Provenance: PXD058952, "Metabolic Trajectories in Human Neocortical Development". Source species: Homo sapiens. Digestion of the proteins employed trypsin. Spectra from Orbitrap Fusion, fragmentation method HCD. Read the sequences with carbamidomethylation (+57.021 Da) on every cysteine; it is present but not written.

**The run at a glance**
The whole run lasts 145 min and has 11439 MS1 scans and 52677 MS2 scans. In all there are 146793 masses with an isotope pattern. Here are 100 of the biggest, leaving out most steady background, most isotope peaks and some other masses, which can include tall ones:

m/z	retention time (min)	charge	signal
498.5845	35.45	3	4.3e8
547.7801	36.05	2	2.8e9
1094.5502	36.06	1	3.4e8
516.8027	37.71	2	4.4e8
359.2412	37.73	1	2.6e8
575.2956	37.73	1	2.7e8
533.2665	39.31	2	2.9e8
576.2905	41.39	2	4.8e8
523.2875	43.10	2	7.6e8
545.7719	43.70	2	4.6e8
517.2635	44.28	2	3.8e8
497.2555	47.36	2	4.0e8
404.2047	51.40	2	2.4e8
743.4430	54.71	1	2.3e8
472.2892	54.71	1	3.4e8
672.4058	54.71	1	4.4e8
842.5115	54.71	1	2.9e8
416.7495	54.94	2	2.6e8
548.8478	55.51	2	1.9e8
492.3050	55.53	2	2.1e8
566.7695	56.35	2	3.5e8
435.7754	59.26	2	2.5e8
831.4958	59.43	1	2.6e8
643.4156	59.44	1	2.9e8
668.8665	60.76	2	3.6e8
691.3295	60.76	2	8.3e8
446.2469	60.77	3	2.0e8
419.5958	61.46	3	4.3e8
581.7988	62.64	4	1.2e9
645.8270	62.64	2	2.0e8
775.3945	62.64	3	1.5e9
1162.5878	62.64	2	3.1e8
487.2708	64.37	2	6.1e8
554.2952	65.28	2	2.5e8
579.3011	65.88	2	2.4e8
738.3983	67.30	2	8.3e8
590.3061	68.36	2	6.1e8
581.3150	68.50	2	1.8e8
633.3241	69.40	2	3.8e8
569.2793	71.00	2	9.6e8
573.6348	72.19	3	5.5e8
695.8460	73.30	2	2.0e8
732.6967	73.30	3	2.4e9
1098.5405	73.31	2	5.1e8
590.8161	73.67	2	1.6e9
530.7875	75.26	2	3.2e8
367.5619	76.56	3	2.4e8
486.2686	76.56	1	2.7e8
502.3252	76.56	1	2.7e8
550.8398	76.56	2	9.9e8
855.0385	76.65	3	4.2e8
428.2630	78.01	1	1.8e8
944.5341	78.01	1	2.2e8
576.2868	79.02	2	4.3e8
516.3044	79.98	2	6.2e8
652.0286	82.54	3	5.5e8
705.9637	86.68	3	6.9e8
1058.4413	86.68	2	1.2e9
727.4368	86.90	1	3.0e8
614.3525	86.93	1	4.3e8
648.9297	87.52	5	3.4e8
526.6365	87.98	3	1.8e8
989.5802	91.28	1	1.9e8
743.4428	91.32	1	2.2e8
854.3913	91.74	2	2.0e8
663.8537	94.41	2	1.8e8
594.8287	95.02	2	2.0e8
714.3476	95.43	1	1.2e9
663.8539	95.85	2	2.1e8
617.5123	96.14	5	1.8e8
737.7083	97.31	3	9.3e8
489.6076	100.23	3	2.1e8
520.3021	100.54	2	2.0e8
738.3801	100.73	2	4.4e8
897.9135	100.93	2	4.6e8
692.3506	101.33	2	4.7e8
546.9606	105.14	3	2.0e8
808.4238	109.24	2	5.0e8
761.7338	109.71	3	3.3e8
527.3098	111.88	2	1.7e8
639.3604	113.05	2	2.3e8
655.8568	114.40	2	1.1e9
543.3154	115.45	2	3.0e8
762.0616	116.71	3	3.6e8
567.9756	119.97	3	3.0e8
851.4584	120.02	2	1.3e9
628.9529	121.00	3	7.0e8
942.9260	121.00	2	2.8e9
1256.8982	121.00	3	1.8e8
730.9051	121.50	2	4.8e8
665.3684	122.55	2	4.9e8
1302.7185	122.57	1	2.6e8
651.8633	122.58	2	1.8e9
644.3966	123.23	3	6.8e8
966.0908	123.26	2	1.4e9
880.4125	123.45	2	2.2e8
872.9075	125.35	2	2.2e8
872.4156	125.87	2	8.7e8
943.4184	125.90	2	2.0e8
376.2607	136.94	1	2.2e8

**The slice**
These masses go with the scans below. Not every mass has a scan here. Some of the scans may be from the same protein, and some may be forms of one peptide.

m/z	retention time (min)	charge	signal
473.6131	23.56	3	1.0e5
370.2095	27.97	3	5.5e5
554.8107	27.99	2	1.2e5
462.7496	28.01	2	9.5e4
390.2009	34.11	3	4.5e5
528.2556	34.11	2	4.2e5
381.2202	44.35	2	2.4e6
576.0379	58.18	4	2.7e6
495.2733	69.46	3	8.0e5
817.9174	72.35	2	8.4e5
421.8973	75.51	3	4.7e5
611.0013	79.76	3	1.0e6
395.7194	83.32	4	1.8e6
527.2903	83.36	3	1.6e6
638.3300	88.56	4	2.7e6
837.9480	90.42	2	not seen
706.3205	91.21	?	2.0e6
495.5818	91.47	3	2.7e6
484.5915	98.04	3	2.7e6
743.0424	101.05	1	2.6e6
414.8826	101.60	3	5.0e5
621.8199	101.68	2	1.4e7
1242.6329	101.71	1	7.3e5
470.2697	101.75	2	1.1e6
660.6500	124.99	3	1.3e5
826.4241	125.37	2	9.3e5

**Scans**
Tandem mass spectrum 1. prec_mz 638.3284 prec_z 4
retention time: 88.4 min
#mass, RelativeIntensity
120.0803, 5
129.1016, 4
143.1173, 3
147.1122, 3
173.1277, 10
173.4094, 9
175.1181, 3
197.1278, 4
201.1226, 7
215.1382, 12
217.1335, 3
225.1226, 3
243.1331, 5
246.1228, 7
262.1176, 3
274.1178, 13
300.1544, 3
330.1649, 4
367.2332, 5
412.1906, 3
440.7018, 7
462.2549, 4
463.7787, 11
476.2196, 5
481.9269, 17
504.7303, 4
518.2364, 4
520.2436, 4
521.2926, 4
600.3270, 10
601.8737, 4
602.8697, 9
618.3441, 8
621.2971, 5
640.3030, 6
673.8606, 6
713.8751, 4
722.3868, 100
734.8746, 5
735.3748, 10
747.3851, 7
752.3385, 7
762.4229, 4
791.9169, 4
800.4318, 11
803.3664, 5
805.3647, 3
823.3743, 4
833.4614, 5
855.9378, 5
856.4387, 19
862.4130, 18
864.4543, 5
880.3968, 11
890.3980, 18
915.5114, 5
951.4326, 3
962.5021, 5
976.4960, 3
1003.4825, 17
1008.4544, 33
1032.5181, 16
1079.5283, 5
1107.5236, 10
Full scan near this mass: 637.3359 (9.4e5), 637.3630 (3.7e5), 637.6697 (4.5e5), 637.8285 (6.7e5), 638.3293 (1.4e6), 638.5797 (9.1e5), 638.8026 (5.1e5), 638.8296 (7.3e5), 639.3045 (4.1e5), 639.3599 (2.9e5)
Candidates:
  RAYETMAGAGVPFSAN[+0.9840]GRPLASGIR - 98%
Ions assigned:
* 175.1181 = y1
* 463.7787 = y9(2+)
* 521.2926 = y10(2+)
* 600.3270 = y12(2+)
* 673.8606 = y13(2+)
* 722.3868 = y14(2+)
* 481.9269 = y14(3+)
* 800.4318 = y16(2+)
* 864.4543 = y18(2+)
* 621.2971 = b5
* 752.3385 = b6
* 823.3743 = b7
* 412.1906 = b7(2+)
* 880.3968 = b8
* 440.7018 = b8(2+)
* 951.4326 = b9
* 476.2196 = b9(2+)
* 1008.4544 = b10
* 504.7303 = b10(2+)
* 1107.5236 = b11
* 713.8751 = y14-NH3(2+)
* 791.9169 = y16-NH3(2+)
* 805.3647 = b7-H2O
* 1079.5283 = a11
* 197.1278 = VP internal
* 120.0803 = Imm-F

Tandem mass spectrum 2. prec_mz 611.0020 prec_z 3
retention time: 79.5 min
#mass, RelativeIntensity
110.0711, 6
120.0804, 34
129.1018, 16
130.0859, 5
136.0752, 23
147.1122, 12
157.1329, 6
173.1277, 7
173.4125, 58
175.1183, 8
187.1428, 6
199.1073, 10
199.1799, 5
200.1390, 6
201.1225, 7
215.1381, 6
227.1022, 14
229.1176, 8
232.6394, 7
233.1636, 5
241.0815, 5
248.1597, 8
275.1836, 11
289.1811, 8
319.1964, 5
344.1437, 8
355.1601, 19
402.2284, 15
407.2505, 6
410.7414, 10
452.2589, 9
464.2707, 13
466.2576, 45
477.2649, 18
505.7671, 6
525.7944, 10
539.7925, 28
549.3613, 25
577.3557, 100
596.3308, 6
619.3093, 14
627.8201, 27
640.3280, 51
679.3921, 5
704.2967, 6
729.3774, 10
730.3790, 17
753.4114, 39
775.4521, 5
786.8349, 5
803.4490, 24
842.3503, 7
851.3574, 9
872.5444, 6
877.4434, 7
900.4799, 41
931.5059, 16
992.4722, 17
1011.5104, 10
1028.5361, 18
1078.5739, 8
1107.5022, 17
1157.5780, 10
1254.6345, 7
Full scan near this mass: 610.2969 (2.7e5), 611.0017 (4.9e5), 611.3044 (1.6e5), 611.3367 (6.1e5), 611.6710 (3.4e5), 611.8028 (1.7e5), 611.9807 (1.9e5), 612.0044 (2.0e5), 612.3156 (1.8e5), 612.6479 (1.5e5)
Candidates:
  RLHGLPEQFLYGTATK - 99%
Ions assigned:
* 147.1122 = y1
* 248.1597 = y2
* 319.1964 = y3
* 477.2649 = y5
* 640.3280 = y6
* 753.4114 = y7
* 900.4799 = y8
* 1028.5361 = y9
* 1157.5780 = y10
* 1254.6345 = y11
* 627.8201 = y11(2+)
* 407.2505 = b3
* 464.2707 = b4
* 232.6394 = b4(2+)
* 577.3557 = b5
* 289.1811 = b5(2+)
* 803.4490 = b7
* 402.2284 = b7(2+)
* 931.5059 = b8
* 466.2576 = b8(2+)
* 1078.5739 = b9
* 539.7925 = b9(2+)
* 596.3308 = b10(2+)
* 129.1018 = y1-H2O
* 130.0859 = y1-NH3
* 1011.5104 = y9-NH3
* 505.7671 = y9-H2O(2+)
* 619.3093 = y11-NH3(2+)
* 549.3613 = a5
* 775.4521 = a7
* 199.1073 = PE-CO internal
* 227.1022 = PE internal
* 355.1601 = PEQ internal
* 110.0711 = Imm-H
* 120.0804 = Imm-F
* 136.0752 = Imm-Y

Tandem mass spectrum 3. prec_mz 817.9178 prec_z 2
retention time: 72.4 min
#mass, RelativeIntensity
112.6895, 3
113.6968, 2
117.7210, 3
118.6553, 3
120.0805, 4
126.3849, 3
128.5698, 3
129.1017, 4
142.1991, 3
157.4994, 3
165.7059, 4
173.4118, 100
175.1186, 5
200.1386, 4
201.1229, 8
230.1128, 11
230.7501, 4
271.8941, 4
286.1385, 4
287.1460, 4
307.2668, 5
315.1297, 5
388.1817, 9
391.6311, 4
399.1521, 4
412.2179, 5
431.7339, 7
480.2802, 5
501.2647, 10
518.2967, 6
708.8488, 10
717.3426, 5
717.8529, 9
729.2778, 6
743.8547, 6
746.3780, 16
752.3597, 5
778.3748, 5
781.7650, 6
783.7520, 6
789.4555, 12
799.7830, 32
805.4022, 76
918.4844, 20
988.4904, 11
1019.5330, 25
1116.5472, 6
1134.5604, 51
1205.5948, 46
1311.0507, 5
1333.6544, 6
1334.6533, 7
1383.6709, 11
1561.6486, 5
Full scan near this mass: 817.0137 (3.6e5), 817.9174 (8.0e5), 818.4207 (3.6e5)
Candidates:
  ISTQADTIGTETLER - 99%
Ions assigned:
* 175.1186 = y1
* 518.2967 = y4
* 805.4022 = y7
* 918.4844 = y8
* 1019.5330 = y9
* 1134.5604 = y10
* 1205.5948 = y11
* 1333.6544 = y12
* 717.8529 = y13(2+)
* 201.1229 = b2
* 501.2647 = b5
* 717.3426 = b7
* 988.4904 = b10
* 1116.5472 = y10-H2O
* 708.8488 = y13-H2O(2+)
* 752.3597 = y14-H2O(2+)
* 412.2179 = b4-H2O
* 230.1128 = TQ internal
* 315.1297 = QAD internal
* 388.1817 = STQA internal
* 1334.6533 = y12+i

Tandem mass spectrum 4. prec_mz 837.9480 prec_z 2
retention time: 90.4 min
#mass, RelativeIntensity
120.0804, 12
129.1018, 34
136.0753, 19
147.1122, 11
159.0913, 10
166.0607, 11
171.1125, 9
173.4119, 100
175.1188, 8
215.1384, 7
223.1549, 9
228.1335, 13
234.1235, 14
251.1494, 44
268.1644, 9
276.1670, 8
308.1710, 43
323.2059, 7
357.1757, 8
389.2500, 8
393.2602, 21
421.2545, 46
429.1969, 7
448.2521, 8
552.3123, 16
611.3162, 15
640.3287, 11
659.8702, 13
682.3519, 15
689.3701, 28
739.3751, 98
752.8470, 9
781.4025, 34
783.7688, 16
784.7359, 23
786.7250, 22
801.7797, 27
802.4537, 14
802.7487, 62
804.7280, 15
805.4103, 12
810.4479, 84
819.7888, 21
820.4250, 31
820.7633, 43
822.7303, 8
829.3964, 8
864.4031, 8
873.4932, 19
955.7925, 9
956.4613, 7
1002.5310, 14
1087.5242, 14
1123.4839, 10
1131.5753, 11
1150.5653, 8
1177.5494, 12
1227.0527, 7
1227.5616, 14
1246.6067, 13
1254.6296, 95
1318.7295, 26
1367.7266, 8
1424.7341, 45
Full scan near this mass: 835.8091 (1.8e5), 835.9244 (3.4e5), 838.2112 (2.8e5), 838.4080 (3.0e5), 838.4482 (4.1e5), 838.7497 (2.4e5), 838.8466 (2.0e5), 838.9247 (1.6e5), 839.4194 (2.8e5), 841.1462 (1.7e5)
Relative to scan 2, the neutral mass is about 156.10 Da lighter. Shared peaks include scan 2's y1, y6 and y11. Moved by the same mass: scan 2's b3 to 251.1494 (b2 here), b4 to 308.1710 (b3 here), b5 to 421.2545 (b4 here).
Candidates:
  LHGLPEQFLYGTATK - 90%
Ions assigned:
* 147.1122 = y1
* 640.3287 = y6
* 1254.6296 = y11
* 1367.7266 = y12
* 1424.7341 = y13
* 781.4025 = y14(2+)
* 251.1494 = b2
* 308.1710 = b3
* 421.2545 = b4
* 129.1018 = y1-H2O
* 223.1549 = a2
* 393.2602 = a4
* 268.1644 = GLP internal
* 120.0804 = Imm-F
* 136.0753 = Imm-Y

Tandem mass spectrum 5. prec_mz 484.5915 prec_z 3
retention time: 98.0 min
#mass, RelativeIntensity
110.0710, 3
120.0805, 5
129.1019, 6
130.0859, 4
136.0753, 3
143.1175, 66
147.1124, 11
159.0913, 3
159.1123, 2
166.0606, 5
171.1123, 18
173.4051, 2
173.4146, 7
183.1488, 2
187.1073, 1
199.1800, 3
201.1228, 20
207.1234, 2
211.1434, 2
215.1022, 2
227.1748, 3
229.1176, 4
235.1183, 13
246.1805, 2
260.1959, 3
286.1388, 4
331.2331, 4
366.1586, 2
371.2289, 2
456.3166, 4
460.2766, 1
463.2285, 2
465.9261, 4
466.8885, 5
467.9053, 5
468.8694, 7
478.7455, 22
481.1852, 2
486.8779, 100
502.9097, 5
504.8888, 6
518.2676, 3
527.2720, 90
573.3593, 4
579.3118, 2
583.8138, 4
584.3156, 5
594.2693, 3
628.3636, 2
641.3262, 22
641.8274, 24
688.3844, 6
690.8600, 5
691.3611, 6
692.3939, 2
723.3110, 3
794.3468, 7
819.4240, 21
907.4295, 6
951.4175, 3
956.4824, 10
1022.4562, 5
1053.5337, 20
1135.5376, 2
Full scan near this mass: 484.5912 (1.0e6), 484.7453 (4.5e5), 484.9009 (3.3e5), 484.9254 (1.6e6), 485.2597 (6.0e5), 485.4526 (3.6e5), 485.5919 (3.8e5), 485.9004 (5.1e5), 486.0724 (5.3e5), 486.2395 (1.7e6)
Candidates:
  AVDIPHMDIEALK - 99%
Ions assigned:
* 147.1124 = y1
* 260.1959 = y2
* 331.2331 = y3
* 460.2766 = y4
* 573.3593 = y5
* 688.3844 = y6
* 819.4240 = y7
* 956.4824 = y8
* 478.7455 = y8(2+)
* 1053.5337 = y9
* 527.2720 = y9(2+)
* 583.8138 = y10(2+)
* 641.3262 = y11(2+)
* 690.8600 = y12(2+)
* 171.1123 = b2
* 286.1388 = b3
* 129.1019 = y1-H2O
* 130.0859 = y1-NH3
* 518.2676 = y9-H2O(2+)
* 143.1175 = a2
* 183.1488 = IP-CO internal
* 187.1073 = VD-CO internal
* 201.1228 = DI-CO internal
* 207.1234 = PH-CO internal
* 211.1434 = IP internal
* 215.1022 = VD internal
* 229.1176 = DI internal
* 235.1183 = PH internal
* 366.1586 = PHM internal
* 463.2285 = DIPH internal
* 481.1852 = PHMD internal
* 594.2693 = PHMDI internal
* 723.3110 = PHMDIE internal
* 110.0710 = Imm-H
* 584.3156 = y10(2+)+i
* 641.8274 = y11(2+)+i
* 691.3611 = y12(2+)+i

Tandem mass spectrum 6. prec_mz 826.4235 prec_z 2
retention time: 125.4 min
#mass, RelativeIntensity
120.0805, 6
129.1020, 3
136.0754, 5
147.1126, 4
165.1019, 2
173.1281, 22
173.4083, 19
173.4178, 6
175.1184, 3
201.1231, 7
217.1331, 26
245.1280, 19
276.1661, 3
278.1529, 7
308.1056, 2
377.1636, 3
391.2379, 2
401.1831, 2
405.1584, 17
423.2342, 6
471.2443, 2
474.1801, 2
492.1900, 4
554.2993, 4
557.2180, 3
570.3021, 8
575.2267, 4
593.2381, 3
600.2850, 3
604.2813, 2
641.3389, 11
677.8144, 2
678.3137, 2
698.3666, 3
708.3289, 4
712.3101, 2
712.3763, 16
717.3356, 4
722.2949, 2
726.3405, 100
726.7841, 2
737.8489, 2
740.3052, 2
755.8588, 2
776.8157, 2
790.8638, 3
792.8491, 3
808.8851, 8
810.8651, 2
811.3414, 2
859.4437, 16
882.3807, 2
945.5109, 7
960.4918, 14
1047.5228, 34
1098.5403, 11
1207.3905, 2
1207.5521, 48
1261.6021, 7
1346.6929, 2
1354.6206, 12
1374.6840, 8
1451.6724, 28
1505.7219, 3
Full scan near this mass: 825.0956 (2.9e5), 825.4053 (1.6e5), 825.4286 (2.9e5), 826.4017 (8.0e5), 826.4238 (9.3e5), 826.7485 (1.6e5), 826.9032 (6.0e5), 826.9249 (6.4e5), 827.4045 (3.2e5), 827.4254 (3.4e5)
Candidates:
  CFVSYVRSVYLMK - 90%
Ions assigned:
* 147.1126 = y1
* 278.1529 = y2
* 391.2379 = y3
* 554.2993 = y4
* 308.1056 = b2
* 1098.5403 = b9
* 1261.6021 = b10
* 1374.6840 = b11
* 1505.7219 = b12
* 129.1020 = y1-H2O
* 1346.6929 = a11
* 120.0805 = Imm-F
* 136.0754 = Imm-Y
Probable co-eluting peptide: TVPFCSTFAAFFTR (2+), giving y1 175.1184, b2 201.1231, y2 276.1661, y3 423.2342, y4 570.3021, y5 641.3389, y6 712.3763, y7 859.4437, y8 960.4918, y9 1047.5228, y10 1207.5521, y11 1354.6206, y12 1451.6724

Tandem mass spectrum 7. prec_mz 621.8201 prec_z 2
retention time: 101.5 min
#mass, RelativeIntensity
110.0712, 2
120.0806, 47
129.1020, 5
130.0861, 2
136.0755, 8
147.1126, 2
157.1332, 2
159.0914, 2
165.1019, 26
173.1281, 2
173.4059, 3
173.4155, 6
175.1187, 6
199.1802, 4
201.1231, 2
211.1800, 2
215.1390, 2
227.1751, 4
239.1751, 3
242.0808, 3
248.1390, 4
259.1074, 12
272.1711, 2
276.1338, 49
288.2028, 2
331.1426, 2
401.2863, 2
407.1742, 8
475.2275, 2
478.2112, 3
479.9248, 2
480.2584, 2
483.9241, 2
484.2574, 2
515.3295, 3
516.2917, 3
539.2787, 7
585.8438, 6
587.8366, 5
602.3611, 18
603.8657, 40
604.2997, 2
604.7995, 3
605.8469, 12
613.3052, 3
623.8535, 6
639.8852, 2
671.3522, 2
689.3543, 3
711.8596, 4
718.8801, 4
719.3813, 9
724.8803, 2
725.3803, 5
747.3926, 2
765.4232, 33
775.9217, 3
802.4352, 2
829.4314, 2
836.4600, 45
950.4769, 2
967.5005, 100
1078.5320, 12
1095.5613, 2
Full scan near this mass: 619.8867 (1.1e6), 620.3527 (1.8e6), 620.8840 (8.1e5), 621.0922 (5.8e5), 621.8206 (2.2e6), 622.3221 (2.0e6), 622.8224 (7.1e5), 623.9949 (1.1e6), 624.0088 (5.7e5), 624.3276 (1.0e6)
Candidates:
  FQMAYSNLLR - 99%
Ions assigned:
* 175.1187 = y1
* 288.2028 = y2
* 401.2863 = y3
* 515.3295 = y4
* 602.3611 = y5
* 765.4232 = y6
* 836.4600 = y7
* 967.5005 = y8
* 484.2574 = y8(2+)
* 1095.5613 = y9
* 276.1338 = b2
* 407.1742 = b3
* 478.2112 = b4
* 950.4769 = y8-NH3
* 1078.5320 = y9-NH3
* 539.2787 = y9-H2O(2+)
* 259.1074 = b2-NH3
* 248.1390 = a2
* 613.3052 = prec-NH3(2+)
* 199.1802 = LL-CO internal
* 227.1751 = LL internal
* 331.1426 = QMA internal
* 120.0806 = Imm-F
* 136.0755 = Imm-Y

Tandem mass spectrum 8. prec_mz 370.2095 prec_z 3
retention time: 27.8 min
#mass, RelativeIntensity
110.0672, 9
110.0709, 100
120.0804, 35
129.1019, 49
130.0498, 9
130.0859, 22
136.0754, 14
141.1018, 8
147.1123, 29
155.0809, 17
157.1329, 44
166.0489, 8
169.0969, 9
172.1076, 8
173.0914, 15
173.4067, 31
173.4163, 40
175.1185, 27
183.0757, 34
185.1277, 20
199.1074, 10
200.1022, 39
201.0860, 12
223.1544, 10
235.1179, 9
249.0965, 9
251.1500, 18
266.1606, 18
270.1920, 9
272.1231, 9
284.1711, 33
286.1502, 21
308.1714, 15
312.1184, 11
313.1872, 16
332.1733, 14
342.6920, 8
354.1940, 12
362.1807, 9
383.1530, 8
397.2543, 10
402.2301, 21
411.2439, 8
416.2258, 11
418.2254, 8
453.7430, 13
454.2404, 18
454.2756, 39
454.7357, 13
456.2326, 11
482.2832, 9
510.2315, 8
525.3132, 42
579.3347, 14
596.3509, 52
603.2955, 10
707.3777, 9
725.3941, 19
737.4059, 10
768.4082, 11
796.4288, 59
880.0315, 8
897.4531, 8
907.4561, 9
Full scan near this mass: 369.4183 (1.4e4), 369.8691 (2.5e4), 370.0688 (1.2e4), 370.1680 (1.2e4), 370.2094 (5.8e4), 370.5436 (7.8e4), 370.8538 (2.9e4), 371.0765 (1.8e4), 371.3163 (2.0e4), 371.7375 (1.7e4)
Candidates:
  LAQAEAAGLHK - 99%
Ions assigned:
* 147.1123 = y1
* 284.1711 = y2
* 397.2543 = y3
* 454.2756 = y4
* 525.3132 = y5
* 596.3509 = y6
* 725.3941 = y7
* 796.4288 = y8
* 185.1277 = b2
* 313.1872 = b3
* 129.1019 = y1-H2O
* 130.0859 = y1-NH3
* 266.1606 = y2-H2O
* 707.3777 = y7-H2O
* 354.1940 = y7-H2O(2+)
* 907.4561 = y9-NH3
* 453.7430 = y9-H2O(2+)
* 157.1329 = a2
* 172.1076 = AQ-CO internal
* 173.0914 = AE-CO internal
* 183.0757 = AE-H2O internal
* 200.1022 = AQ internal
* 201.0860 = AE internal
* 223.1544 = LH-CO internal
* 251.1500 = LH internal
* 272.1231 = AEA internal
* 308.1714 = GLH internal
* 110.0709 = Imm-H

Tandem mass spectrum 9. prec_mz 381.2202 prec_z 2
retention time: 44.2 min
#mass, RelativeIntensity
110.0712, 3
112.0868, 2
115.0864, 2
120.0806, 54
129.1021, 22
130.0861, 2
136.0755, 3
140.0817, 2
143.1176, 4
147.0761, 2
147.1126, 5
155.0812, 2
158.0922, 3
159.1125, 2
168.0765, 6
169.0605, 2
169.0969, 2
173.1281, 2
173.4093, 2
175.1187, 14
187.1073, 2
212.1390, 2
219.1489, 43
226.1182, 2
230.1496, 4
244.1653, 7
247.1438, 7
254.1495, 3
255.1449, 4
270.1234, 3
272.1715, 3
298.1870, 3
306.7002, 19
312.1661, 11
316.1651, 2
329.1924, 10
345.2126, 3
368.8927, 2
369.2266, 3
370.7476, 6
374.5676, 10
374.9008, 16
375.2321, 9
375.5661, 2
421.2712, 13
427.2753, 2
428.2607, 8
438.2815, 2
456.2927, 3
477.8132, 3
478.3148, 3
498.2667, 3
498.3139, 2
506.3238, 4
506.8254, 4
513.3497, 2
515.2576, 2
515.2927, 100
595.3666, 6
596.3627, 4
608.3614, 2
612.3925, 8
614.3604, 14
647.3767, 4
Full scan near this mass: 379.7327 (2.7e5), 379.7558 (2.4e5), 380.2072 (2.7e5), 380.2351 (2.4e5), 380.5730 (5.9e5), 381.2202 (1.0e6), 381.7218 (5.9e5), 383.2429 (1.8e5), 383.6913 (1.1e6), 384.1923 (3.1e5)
Candidates:
  FVSVGPR - 99%
Ions assigned:
* 175.1187 = y1
* 272.1715 = y2
* 329.1924 = y3
* 428.2607 = y4
* 515.2927 = y5
* 614.3604 = y6
* 247.1438 = b2
* 158.0922 = y1-NH3
* 255.1449 = y2-NH3
* 312.1661 = y3-NH3
* 498.2667 = y5-NH3
* 316.1651 = b3-H2O
* 219.1489 = a2
* 155.0812 = GP internal
* 159.1125 = VS-CO internal
* 169.0969 = VS-H2O internal
* 187.1073 = VS internal
* 254.1495 = VGP internal
* 112.0868 = Imm-R-NH3
* 120.0806 = Imm-F

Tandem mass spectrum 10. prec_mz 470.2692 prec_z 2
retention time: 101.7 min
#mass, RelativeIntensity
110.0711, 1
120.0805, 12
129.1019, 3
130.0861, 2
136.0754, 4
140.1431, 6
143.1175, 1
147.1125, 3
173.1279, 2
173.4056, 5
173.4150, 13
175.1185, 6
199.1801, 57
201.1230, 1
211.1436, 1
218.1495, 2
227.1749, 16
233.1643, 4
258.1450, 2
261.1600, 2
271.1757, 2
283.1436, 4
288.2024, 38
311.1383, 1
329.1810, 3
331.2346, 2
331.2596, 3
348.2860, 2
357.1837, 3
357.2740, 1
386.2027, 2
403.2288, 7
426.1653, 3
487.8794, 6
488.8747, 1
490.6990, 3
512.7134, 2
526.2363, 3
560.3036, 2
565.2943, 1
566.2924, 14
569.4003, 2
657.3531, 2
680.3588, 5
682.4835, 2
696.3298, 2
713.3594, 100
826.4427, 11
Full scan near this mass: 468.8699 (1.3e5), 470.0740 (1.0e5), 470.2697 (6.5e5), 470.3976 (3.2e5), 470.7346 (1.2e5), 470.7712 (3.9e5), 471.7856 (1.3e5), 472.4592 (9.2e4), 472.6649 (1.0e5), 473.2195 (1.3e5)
Candidates:
  LIFYDLR - 95%
Ions assigned:
* 175.1185 = y1
* 288.2024 = y2
* 403.2288 = y3
* 566.2924 = y4
* 713.3594 = y5
* 357.1837 = y5(2+)
* 826.4427 = y6
* 227.1749 = b2
* 271.1757 = y2-NH3
* 386.2027 = y3-NH3
* 696.3298 = y5-NH3
* 199.1801 = a2
* 233.1643 = IF-CO internal
* 261.1600 = IF internal
* 283.1436 = FY-CO internal
* 311.1383 = FY internal
* 426.1653 = FYD internal
* 120.0805 = Imm-F
* 136.0754 = Imm-Y

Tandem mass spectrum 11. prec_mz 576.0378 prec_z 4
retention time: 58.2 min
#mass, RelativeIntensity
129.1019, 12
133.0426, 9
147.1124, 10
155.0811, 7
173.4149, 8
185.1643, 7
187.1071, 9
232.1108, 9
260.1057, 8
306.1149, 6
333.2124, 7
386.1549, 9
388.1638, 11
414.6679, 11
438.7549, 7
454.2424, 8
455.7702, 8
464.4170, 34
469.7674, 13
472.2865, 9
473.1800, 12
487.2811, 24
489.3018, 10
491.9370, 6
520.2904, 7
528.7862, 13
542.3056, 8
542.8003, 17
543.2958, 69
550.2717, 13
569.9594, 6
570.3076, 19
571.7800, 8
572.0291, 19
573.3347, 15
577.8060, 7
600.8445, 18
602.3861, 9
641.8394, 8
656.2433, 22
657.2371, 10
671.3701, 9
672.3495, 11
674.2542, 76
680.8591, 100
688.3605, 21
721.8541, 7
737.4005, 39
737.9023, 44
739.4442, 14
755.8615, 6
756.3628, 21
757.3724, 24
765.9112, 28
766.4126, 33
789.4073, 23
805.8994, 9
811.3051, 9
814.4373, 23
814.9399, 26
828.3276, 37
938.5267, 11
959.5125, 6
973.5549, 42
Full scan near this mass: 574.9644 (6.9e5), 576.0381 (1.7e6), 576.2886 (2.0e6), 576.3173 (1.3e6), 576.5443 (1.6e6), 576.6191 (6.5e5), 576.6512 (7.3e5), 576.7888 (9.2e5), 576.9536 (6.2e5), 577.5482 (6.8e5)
Candidates:
  SPQCSNPGLCVQPHHIGVSVK - 98%
Ions assigned:
* 147.1124 = y1
* 333.2124 = y3
* 489.3018 = y5
* 602.3861 = y6
* 739.4442 = y7
* 438.7549 = y8(2+)
* 973.5549 = y9
* 487.2811 = y9(2+)
* 600.8445 = y11(2+)
* 680.8591 = y12(2+)
* 454.2424 = y12(3+)
* 737.4005 = y13(2+)
* 491.9370 = y13(3+)
* 765.9112 = y14(2+)
* 814.4373 = y15(2+)
* 543.2958 = y15(3+)
* 473.1800 = b4
* 674.2542 = b6
* 828.3276 = b8
* 129.1019 = y1-H2O
* 542.3056 = y10-H2O(2+)
* 542.8003 = y10-NH3(2+)
* 672.3495 = y12-NH3(2+)
* 656.2433 = b6-H2O
* 811.3051 = b8-NH3
* 571.7800 = prec-NH3(4+)
* 155.0811 = PG internal
* 187.1071 = VS internal
* 232.1108 = CV-CO internal
* 260.1057 = CV internal
* 388.1638 = CVQ internal
* 133.0426 = Imm-C(cam)
* 572.0291 = prec-NH3(4+)+i
* 737.9023 = y13(2+)+i
* 766.4126 = y14(2+)+i
* 814.9399 = y15(2+)+i

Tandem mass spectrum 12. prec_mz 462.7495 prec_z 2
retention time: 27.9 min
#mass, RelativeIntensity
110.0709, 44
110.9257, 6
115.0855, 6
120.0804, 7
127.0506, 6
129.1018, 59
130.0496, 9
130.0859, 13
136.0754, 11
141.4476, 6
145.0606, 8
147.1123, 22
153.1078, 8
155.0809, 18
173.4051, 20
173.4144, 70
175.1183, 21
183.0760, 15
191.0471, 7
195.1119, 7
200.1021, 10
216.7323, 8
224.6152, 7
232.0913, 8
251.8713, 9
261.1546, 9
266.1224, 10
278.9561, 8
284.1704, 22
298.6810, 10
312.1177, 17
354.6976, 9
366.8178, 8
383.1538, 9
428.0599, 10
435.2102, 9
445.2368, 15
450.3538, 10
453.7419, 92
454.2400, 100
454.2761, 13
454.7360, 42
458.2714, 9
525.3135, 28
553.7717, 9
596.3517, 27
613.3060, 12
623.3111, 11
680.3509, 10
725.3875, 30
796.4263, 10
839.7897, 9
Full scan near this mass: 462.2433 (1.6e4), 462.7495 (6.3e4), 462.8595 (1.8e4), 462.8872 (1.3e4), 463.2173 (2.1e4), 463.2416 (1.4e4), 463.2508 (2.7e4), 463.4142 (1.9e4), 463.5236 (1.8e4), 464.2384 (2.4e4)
Against scan 8, this peptide measures about 184.12 Da lighter. The two peak together, so the shorter may have broken off the longer in the ion source. Shared peaks include that scan's y1, y2, y4, y5, y6, y7 and y8.
Candidates:
  QAEAAGLHK - 99%
Ions assigned:
* 147.1123 = y1
* 284.1704 = y2
* 454.2761 = y4
* 525.3135 = y5
* 596.3517 = y6
* 298.6810 = y6(2+)
* 725.3875 = y7
* 796.4263 = y8
* 200.1021 = b2
* 129.1018 = y1-H2O
* 130.0859 = y1-NH3
* 183.0760 = b2-NH3
* 312.1177 = b3-NH3
* 383.1538 = b4-NH3
* 623.3111 = b7-H2O
* 453.7419 = prec-H2O(2+)
* 454.2400 = prec-NH3(2+)
* 110.0709 = Imm-H

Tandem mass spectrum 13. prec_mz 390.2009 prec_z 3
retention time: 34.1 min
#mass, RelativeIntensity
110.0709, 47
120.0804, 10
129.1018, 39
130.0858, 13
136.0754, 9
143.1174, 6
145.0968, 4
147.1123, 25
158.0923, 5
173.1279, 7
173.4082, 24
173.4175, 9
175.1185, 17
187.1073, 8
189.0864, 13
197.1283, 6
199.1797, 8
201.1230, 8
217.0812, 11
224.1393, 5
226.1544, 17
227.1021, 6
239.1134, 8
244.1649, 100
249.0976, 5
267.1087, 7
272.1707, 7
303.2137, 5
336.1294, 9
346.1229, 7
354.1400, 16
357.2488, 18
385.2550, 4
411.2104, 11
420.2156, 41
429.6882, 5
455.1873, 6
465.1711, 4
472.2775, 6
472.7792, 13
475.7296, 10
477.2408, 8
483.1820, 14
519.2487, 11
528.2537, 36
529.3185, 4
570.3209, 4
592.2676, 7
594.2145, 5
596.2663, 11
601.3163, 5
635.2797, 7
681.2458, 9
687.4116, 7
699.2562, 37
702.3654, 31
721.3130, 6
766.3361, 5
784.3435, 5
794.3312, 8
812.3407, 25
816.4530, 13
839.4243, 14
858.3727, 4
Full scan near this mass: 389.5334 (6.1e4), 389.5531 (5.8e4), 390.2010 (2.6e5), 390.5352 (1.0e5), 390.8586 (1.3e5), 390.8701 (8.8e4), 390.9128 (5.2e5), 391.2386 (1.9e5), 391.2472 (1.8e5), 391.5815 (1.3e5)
Candidates:
  LSEHTEDLPK - 99%
Ions assigned:
* 147.1123 = y1
* 244.1649 = y2
* 357.2488 = y3
* 472.2775 = y4
* 601.3163 = y5
* 702.3654 = y6
* 839.4243 = y7
* 420.2156 = y7(2+)
* 528.2537 = y9(2+)
* 201.1230 = b2
* 812.3407 = b7
* 129.1018 = y1-H2O
* 130.0858 = y1-NH3
* 226.1544 = y2-H2O
* 411.2104 = y7-H2O(2+)
* 475.7296 = y8-H2O(2+)
* 519.2487 = y9-H2O(2+)
* 794.3312 = b7-H2O
* 173.1279 = a2
* 784.3435 = a7
* 189.0864 = SE-CO internal
* 217.0812 = SE internal
* 239.1134 = HT internal
* 249.0976 = EH-H2O internal
* 267.1087 = EH internal
* 336.1294 = SEH-H2O internal
* 346.1229 = TED internal
* 354.1400 = SEH internal
* 455.1873 = SEHT internal
* 483.1820 = HTED internal
* 110.0709 = Imm-H

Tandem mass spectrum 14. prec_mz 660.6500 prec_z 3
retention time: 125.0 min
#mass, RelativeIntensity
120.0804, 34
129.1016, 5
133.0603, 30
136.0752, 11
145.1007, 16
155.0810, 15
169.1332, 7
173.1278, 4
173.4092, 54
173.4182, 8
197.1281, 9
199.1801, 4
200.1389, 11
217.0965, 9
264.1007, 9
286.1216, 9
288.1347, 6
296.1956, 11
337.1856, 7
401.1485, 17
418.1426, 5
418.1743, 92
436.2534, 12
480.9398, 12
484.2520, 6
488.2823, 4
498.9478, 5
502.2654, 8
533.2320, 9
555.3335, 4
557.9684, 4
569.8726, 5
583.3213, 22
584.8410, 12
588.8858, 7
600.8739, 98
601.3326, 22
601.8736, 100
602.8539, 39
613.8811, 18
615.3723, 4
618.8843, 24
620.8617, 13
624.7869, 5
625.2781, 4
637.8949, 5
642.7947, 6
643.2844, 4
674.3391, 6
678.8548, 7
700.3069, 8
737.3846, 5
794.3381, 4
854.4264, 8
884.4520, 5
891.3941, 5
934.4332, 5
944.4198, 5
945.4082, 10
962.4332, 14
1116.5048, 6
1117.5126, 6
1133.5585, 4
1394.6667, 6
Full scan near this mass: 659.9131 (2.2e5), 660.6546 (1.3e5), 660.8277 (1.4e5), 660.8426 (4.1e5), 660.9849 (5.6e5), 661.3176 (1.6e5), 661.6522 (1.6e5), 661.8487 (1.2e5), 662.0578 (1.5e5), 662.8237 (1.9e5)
Candidates:
  FSAPVVPSSFNFGGPAPGMN - 90%
Ions assigned:
* 133.0603 = y1
* 264.1007 = y2
* 418.1743 = y4
* 643.2844 = y7
* 700.3069 = y8
* 502.2654 = b5
* 601.3326 = b6
* 1133.5585 = b11
* 1394.6667 = b14
* 401.1485 = y4-NH3
* 217.0965 = b2-H2O
* 288.1347 = b3-H2O
* 484.2520 = b5-H2O
* 583.3213 = b6-H2O
* 286.1216 = PGM internal
* 296.1956 = PVV internal
* 533.2320 = PSSFN internal
* 120.0804 = Imm-F

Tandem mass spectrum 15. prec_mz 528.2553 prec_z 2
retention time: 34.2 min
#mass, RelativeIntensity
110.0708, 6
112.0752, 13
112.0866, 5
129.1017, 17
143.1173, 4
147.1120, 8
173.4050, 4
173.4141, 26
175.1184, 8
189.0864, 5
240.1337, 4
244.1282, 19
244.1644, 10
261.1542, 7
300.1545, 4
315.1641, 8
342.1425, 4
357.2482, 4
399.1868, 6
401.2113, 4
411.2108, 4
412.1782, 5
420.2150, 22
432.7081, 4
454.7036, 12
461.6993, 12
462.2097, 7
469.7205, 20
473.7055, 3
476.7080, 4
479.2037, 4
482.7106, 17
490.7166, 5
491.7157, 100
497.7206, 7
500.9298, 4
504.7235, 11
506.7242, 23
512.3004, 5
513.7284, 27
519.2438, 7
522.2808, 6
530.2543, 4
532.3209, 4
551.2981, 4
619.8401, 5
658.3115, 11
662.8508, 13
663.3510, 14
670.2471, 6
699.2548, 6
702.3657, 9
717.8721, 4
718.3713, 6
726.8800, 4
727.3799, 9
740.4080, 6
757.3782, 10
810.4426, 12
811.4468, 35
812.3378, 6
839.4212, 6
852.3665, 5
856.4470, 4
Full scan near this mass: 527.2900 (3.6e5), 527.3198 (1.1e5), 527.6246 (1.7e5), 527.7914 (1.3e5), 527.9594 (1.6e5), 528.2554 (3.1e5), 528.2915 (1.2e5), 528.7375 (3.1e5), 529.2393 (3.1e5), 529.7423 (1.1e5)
Against scan 13, this peptide measures about 113.08 Da lighter. The two peak together, so the shorter may have broken off the longer in the ion source. Shared peaks include scan 13's y1, y2, y3, y6, y7 and y7(2+). Shifted by that mass: scan 13's b7 to 699.2548 (b6 here).
Candidates:
  SEHTEDLPK - 75%
  none of these - 25%
Ions assigned:
* 147.1120 = y1
* 244.1644 = y2
* 357.2482 = y3
* 702.3657 = y6
* 839.4212 = y7
* 420.2150 = y7(2+)
* 699.2548 = b6
* 812.3378 = b7
* 129.1017 = y1-H2O
* 411.2108 = y7-H2O(2+)
* 189.0864 = a2
* 519.2438 = prec-H2O(2+)
* 110.0708 = Imm-H

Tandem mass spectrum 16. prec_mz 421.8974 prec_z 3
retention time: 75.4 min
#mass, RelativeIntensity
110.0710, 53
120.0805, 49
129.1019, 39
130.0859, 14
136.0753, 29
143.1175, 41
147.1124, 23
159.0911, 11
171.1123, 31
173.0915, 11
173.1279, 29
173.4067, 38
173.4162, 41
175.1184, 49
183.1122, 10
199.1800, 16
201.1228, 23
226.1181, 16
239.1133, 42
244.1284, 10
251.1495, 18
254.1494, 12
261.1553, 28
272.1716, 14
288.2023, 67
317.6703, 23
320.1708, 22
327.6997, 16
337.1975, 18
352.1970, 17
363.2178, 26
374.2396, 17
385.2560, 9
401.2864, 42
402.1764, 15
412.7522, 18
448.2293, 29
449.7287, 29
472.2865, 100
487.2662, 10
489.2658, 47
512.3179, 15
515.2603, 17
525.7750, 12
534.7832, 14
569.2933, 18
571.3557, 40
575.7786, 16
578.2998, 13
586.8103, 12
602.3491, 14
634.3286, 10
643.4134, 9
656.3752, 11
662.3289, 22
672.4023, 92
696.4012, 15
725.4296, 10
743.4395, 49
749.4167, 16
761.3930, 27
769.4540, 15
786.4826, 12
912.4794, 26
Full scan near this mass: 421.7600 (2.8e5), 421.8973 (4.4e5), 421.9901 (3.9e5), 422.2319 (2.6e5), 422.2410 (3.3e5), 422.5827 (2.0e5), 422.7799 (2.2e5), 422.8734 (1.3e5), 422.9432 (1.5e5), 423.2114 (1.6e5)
Candidates:
  ITHYFIDLNK - 99%
Ions assigned:
* 147.1124 = y1
* 261.1553 = y2
* 374.2396 = y3
* 489.2658 = y4
* 602.3491 = y5
* 749.4167 = y6
* 912.4794 = y7
* 352.1970 = b3
* 515.2603 = b4
* 662.3289 = b5
* 129.1019 = y1-H2O
* 130.0859 = y1-NH3
* 244.1284 = y2-NH3
* 448.2293 = y7-NH3(2+)
* 487.2662 = a4
* 634.3286 = a5
* 402.1764 = THY internal
* 110.0710 = Imm-H
* 120.0805 = Imm-F
* 136.0753 = Imm-Y

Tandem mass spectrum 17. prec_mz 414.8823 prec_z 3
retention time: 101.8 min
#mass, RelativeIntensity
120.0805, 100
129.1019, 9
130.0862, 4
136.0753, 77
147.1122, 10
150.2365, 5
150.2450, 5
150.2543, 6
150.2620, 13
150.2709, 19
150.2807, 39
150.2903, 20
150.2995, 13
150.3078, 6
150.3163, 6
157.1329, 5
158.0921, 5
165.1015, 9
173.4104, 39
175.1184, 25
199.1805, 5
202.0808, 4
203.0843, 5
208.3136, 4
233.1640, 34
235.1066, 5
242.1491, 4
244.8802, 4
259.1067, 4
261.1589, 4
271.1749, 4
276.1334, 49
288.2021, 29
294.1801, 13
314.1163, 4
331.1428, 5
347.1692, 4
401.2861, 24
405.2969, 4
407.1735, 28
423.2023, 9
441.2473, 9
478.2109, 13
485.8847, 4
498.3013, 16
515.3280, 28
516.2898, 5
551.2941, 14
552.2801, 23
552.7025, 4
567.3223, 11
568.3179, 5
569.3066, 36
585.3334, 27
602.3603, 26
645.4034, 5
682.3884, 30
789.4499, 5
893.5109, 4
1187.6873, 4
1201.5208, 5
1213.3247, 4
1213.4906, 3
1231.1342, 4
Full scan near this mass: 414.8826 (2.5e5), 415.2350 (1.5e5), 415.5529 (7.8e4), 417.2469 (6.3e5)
The same neutral mass as scan 7, in a different charge state and at about the same time. The peaks in common include scan 7's b2, b3, b4, y1, y2, y3, y4 and y5.
Candidates:
  FQMAYSNLLR - 99%
Ions assigned:
* 175.1184 = y1
* 288.2021 = y2
* 401.2861 = y3
* 515.3280 = y4
* 602.3603 = y5
* 276.1334 = b2
* 407.1735 = b3
* 478.2109 = b4
* 158.0921 = y1-NH3
* 271.1749 = y2-NH3
* 498.3013 = y4-NH3
* 585.3334 = y5-NH3
* 259.1067 = b2-NH3
* 202.0808 = SN internal
* 203.0843 = MA internal
* 235.1066 = AY internal
* 331.1428 = QMA internal
* 120.0805 = Imm-F
* 136.0753 = Imm-Y

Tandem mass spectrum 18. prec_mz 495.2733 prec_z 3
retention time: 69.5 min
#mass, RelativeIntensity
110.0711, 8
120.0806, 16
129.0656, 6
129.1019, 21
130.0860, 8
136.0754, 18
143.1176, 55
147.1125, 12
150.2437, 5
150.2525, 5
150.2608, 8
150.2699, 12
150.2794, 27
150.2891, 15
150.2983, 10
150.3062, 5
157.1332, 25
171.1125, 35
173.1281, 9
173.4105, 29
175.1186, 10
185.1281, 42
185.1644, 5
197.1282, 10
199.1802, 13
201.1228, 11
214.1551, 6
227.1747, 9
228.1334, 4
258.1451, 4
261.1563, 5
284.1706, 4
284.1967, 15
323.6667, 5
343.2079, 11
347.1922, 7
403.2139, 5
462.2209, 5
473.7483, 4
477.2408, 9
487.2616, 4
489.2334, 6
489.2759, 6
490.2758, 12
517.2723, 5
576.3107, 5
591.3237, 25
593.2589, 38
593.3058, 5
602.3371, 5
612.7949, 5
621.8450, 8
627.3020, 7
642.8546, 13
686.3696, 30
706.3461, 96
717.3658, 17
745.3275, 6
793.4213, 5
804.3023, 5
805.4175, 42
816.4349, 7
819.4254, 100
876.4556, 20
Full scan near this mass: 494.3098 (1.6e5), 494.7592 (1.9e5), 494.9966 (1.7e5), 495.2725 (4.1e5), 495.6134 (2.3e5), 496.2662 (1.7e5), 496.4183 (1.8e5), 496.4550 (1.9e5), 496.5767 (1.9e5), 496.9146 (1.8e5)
Candidates:
  QPPAATAPAPAAPAPR - 45%
  none of these - 55%
Ions assigned:
* 175.1186 = y1
* 343.2079 = y3
* 805.4175 = b9
* 717.3658 = b8-NH3
* 489.2759 = prec-H2O(3+)

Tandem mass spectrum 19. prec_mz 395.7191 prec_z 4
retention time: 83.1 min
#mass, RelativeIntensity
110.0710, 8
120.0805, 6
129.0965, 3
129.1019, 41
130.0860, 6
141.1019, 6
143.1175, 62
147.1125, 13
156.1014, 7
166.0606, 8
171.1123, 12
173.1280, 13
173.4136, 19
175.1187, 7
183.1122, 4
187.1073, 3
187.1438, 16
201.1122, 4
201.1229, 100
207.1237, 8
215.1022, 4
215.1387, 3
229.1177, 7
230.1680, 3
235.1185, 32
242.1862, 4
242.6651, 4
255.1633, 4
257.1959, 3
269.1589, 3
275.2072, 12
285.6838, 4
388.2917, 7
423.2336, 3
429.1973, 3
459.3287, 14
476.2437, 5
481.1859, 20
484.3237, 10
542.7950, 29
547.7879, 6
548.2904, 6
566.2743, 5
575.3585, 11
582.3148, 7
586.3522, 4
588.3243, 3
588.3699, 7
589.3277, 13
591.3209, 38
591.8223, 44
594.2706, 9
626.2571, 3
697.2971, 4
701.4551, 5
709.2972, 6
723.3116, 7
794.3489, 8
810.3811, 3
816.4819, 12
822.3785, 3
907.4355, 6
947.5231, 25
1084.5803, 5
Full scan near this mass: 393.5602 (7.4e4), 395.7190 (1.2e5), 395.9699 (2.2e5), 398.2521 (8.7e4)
Compared with scan 5, this peptide measures about 128.09 Da heavier. Recurring here: that scan's b2 and y1. Moved by the same mass: scan 5's y2 to 388.2917 (y3 here), y3 to 459.3287 (y4 here), y4 to 588.3699 (y5 here), y5 to 701.4551 (y6 here), y6 to 816.4819 (y7 here).
Candidates:
  AVDIPHMDIEALKK - 99%
Ions assigned:
* 147.1125 = y1
* 275.2072 = y2
* 388.2917 = y3
* 459.3287 = y4
* 230.1680 = y4(2+)
* 588.3699 = y5
* 701.4551 = y6
* 816.4819 = y7
* 947.5231 = y8
* 1084.5803 = y9
* 542.7950 = y9(2+)
* 591.3209 = y10(2+)
* 171.1123 = b2
* 129.1019 = y1-H2O
* 130.0860 = y1-NH3
* 257.1959 = y2-H2O
* 285.6838 = y5-H2O(2+)
* 582.3148 = y10-H2O(2+)
* 143.1175 = a2
* 429.1973 = DIEA internal
* 481.1859 = PHMD internal
* 594.2706 = PHMDI internal
* 723.3116 = PHMDIE internal
* 110.0710 = Imm-H
* 591.8223 = y10(2+)+i

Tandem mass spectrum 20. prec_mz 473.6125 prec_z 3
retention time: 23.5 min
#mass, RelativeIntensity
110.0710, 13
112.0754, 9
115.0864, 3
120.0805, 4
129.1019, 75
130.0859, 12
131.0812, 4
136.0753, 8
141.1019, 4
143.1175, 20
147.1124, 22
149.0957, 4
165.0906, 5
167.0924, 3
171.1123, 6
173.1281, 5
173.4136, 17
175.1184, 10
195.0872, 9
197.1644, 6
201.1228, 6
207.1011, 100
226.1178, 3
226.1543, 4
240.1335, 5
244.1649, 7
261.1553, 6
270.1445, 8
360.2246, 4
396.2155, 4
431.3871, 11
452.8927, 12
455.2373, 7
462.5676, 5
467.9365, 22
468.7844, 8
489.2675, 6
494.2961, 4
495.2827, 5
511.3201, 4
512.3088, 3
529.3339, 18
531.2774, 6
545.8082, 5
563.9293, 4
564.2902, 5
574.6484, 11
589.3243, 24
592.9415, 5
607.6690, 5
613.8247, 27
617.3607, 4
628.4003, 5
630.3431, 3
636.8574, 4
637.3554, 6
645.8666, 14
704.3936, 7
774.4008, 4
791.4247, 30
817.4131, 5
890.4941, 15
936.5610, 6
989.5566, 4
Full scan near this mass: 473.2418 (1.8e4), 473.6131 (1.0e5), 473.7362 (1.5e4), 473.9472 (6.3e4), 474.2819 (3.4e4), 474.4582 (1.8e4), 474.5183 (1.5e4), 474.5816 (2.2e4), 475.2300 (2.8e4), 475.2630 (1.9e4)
Candidates:
  KISTVVSSKEVNK - 99%
Ions assigned:
* 147.1124 = y1
* 261.1553 = y2
* 131.0812 = y2(2+)
* 360.2246 = y3
* 489.2675 = y4
* 617.3607 = y5
* 704.3936 = y6
* 791.4247 = y7
* 396.2155 = y7(2+)
* 890.4941 = y8
* 989.5566 = y9
* 495.2827 = y9(2+)
* 545.8082 = y10(2+)
* 589.3243 = y11(2+)
* 645.8666 = y12(2+)
* 529.3339 = b5
* 628.4003 = b6
* 636.8574 = b12(2+)
* 129.1019 = y1-H2O
* 130.0859 = y1-NH3
* 774.4008 = y7-NH3
* 637.3554 = y12-NH3(2+)
* 511.3201 = b5-H2O
* 512.3088 = b5-NH3
* 467.9365 = prec-NH3(3+)

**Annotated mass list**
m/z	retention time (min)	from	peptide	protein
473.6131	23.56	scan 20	KISTVVSSKEVNK	SRP14
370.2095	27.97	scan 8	LAQAEAAGLHK	TOP2B
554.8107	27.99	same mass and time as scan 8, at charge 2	LAQAEAAGLHK	TOP2B
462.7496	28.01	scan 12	QAEAAGLHK	TOP2B
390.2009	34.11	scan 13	LSEHTEDLPK	NELFA
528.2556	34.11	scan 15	SEHTEDLPK (uncertain)	NELFA, if the peptide is right
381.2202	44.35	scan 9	FVSVGPR	NFIA
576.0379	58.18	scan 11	SPQCSNPGLCVQPHHIGVSVK	NFIA
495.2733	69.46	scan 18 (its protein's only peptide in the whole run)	QPPAATAPAPAAPAPR (only a guess)	MAML1, if the peptide is right (rests on one peptide)
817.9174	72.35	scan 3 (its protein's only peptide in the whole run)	ISTQADTIGTETLER	HBZ (or a close relative) (rests on one peptide)
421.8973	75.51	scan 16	ITHYFIDLNK	PHYHIPL
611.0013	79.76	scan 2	RLHGLPEQFLYGTATK	TOP2B
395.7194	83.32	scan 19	AVDIPHMDIEALKK	RPL10A
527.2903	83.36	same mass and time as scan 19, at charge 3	AVDIPHMDIEALKK	RPL10A
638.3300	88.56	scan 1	RAYETMAGAGVPFSAN[+0.9840]GRPLASGIR	MTA2
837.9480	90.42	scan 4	LHGLPEQFLYGTATK	TOP2B
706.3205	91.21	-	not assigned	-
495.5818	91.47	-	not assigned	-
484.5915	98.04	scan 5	AVDIPHMDIEALK	RPL10A
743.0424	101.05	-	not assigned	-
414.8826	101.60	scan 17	FQMAYSNLLR	SRP14
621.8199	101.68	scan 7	FQMAYSNLLR	SRP14
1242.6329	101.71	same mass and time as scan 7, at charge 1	FQMAYSNLLR	SRP14
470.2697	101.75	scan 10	LIFYDLR	KARS1 (or a close relative)
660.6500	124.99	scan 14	FSAPVVPSSFNFGGPAPGMN	IPO7
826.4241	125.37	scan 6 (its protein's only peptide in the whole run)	CFVSYVRSVYLMK	DDX10 (rests on one peptide)

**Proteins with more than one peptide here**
- Scans 2, 4, 8 and 12: 4 peptides of DNA topoisomerase 2-beta (TOP2B, Q02880). These scans cover residues 697-712 and 998-1008 of its 1626 residues.
- Scans 5 and 19: 2 peptides of Large ribosomal subunit protein uL1 (RPL10A, P62906). These scans cover residues 79-92 of its 217 residues.
- Scans 7, 17 and 20: 2 peptides of Signal recognition particle 14 kDa protein (SRP14, P37108). These scans cover residues 66-88 of its 136 residues.
- Scans 9 and 11: 2 peptides of Nuclear factor 1 A-type (NFIA, Q12857). These scans cover residues 153-173 and 486-492 of its 509 residues.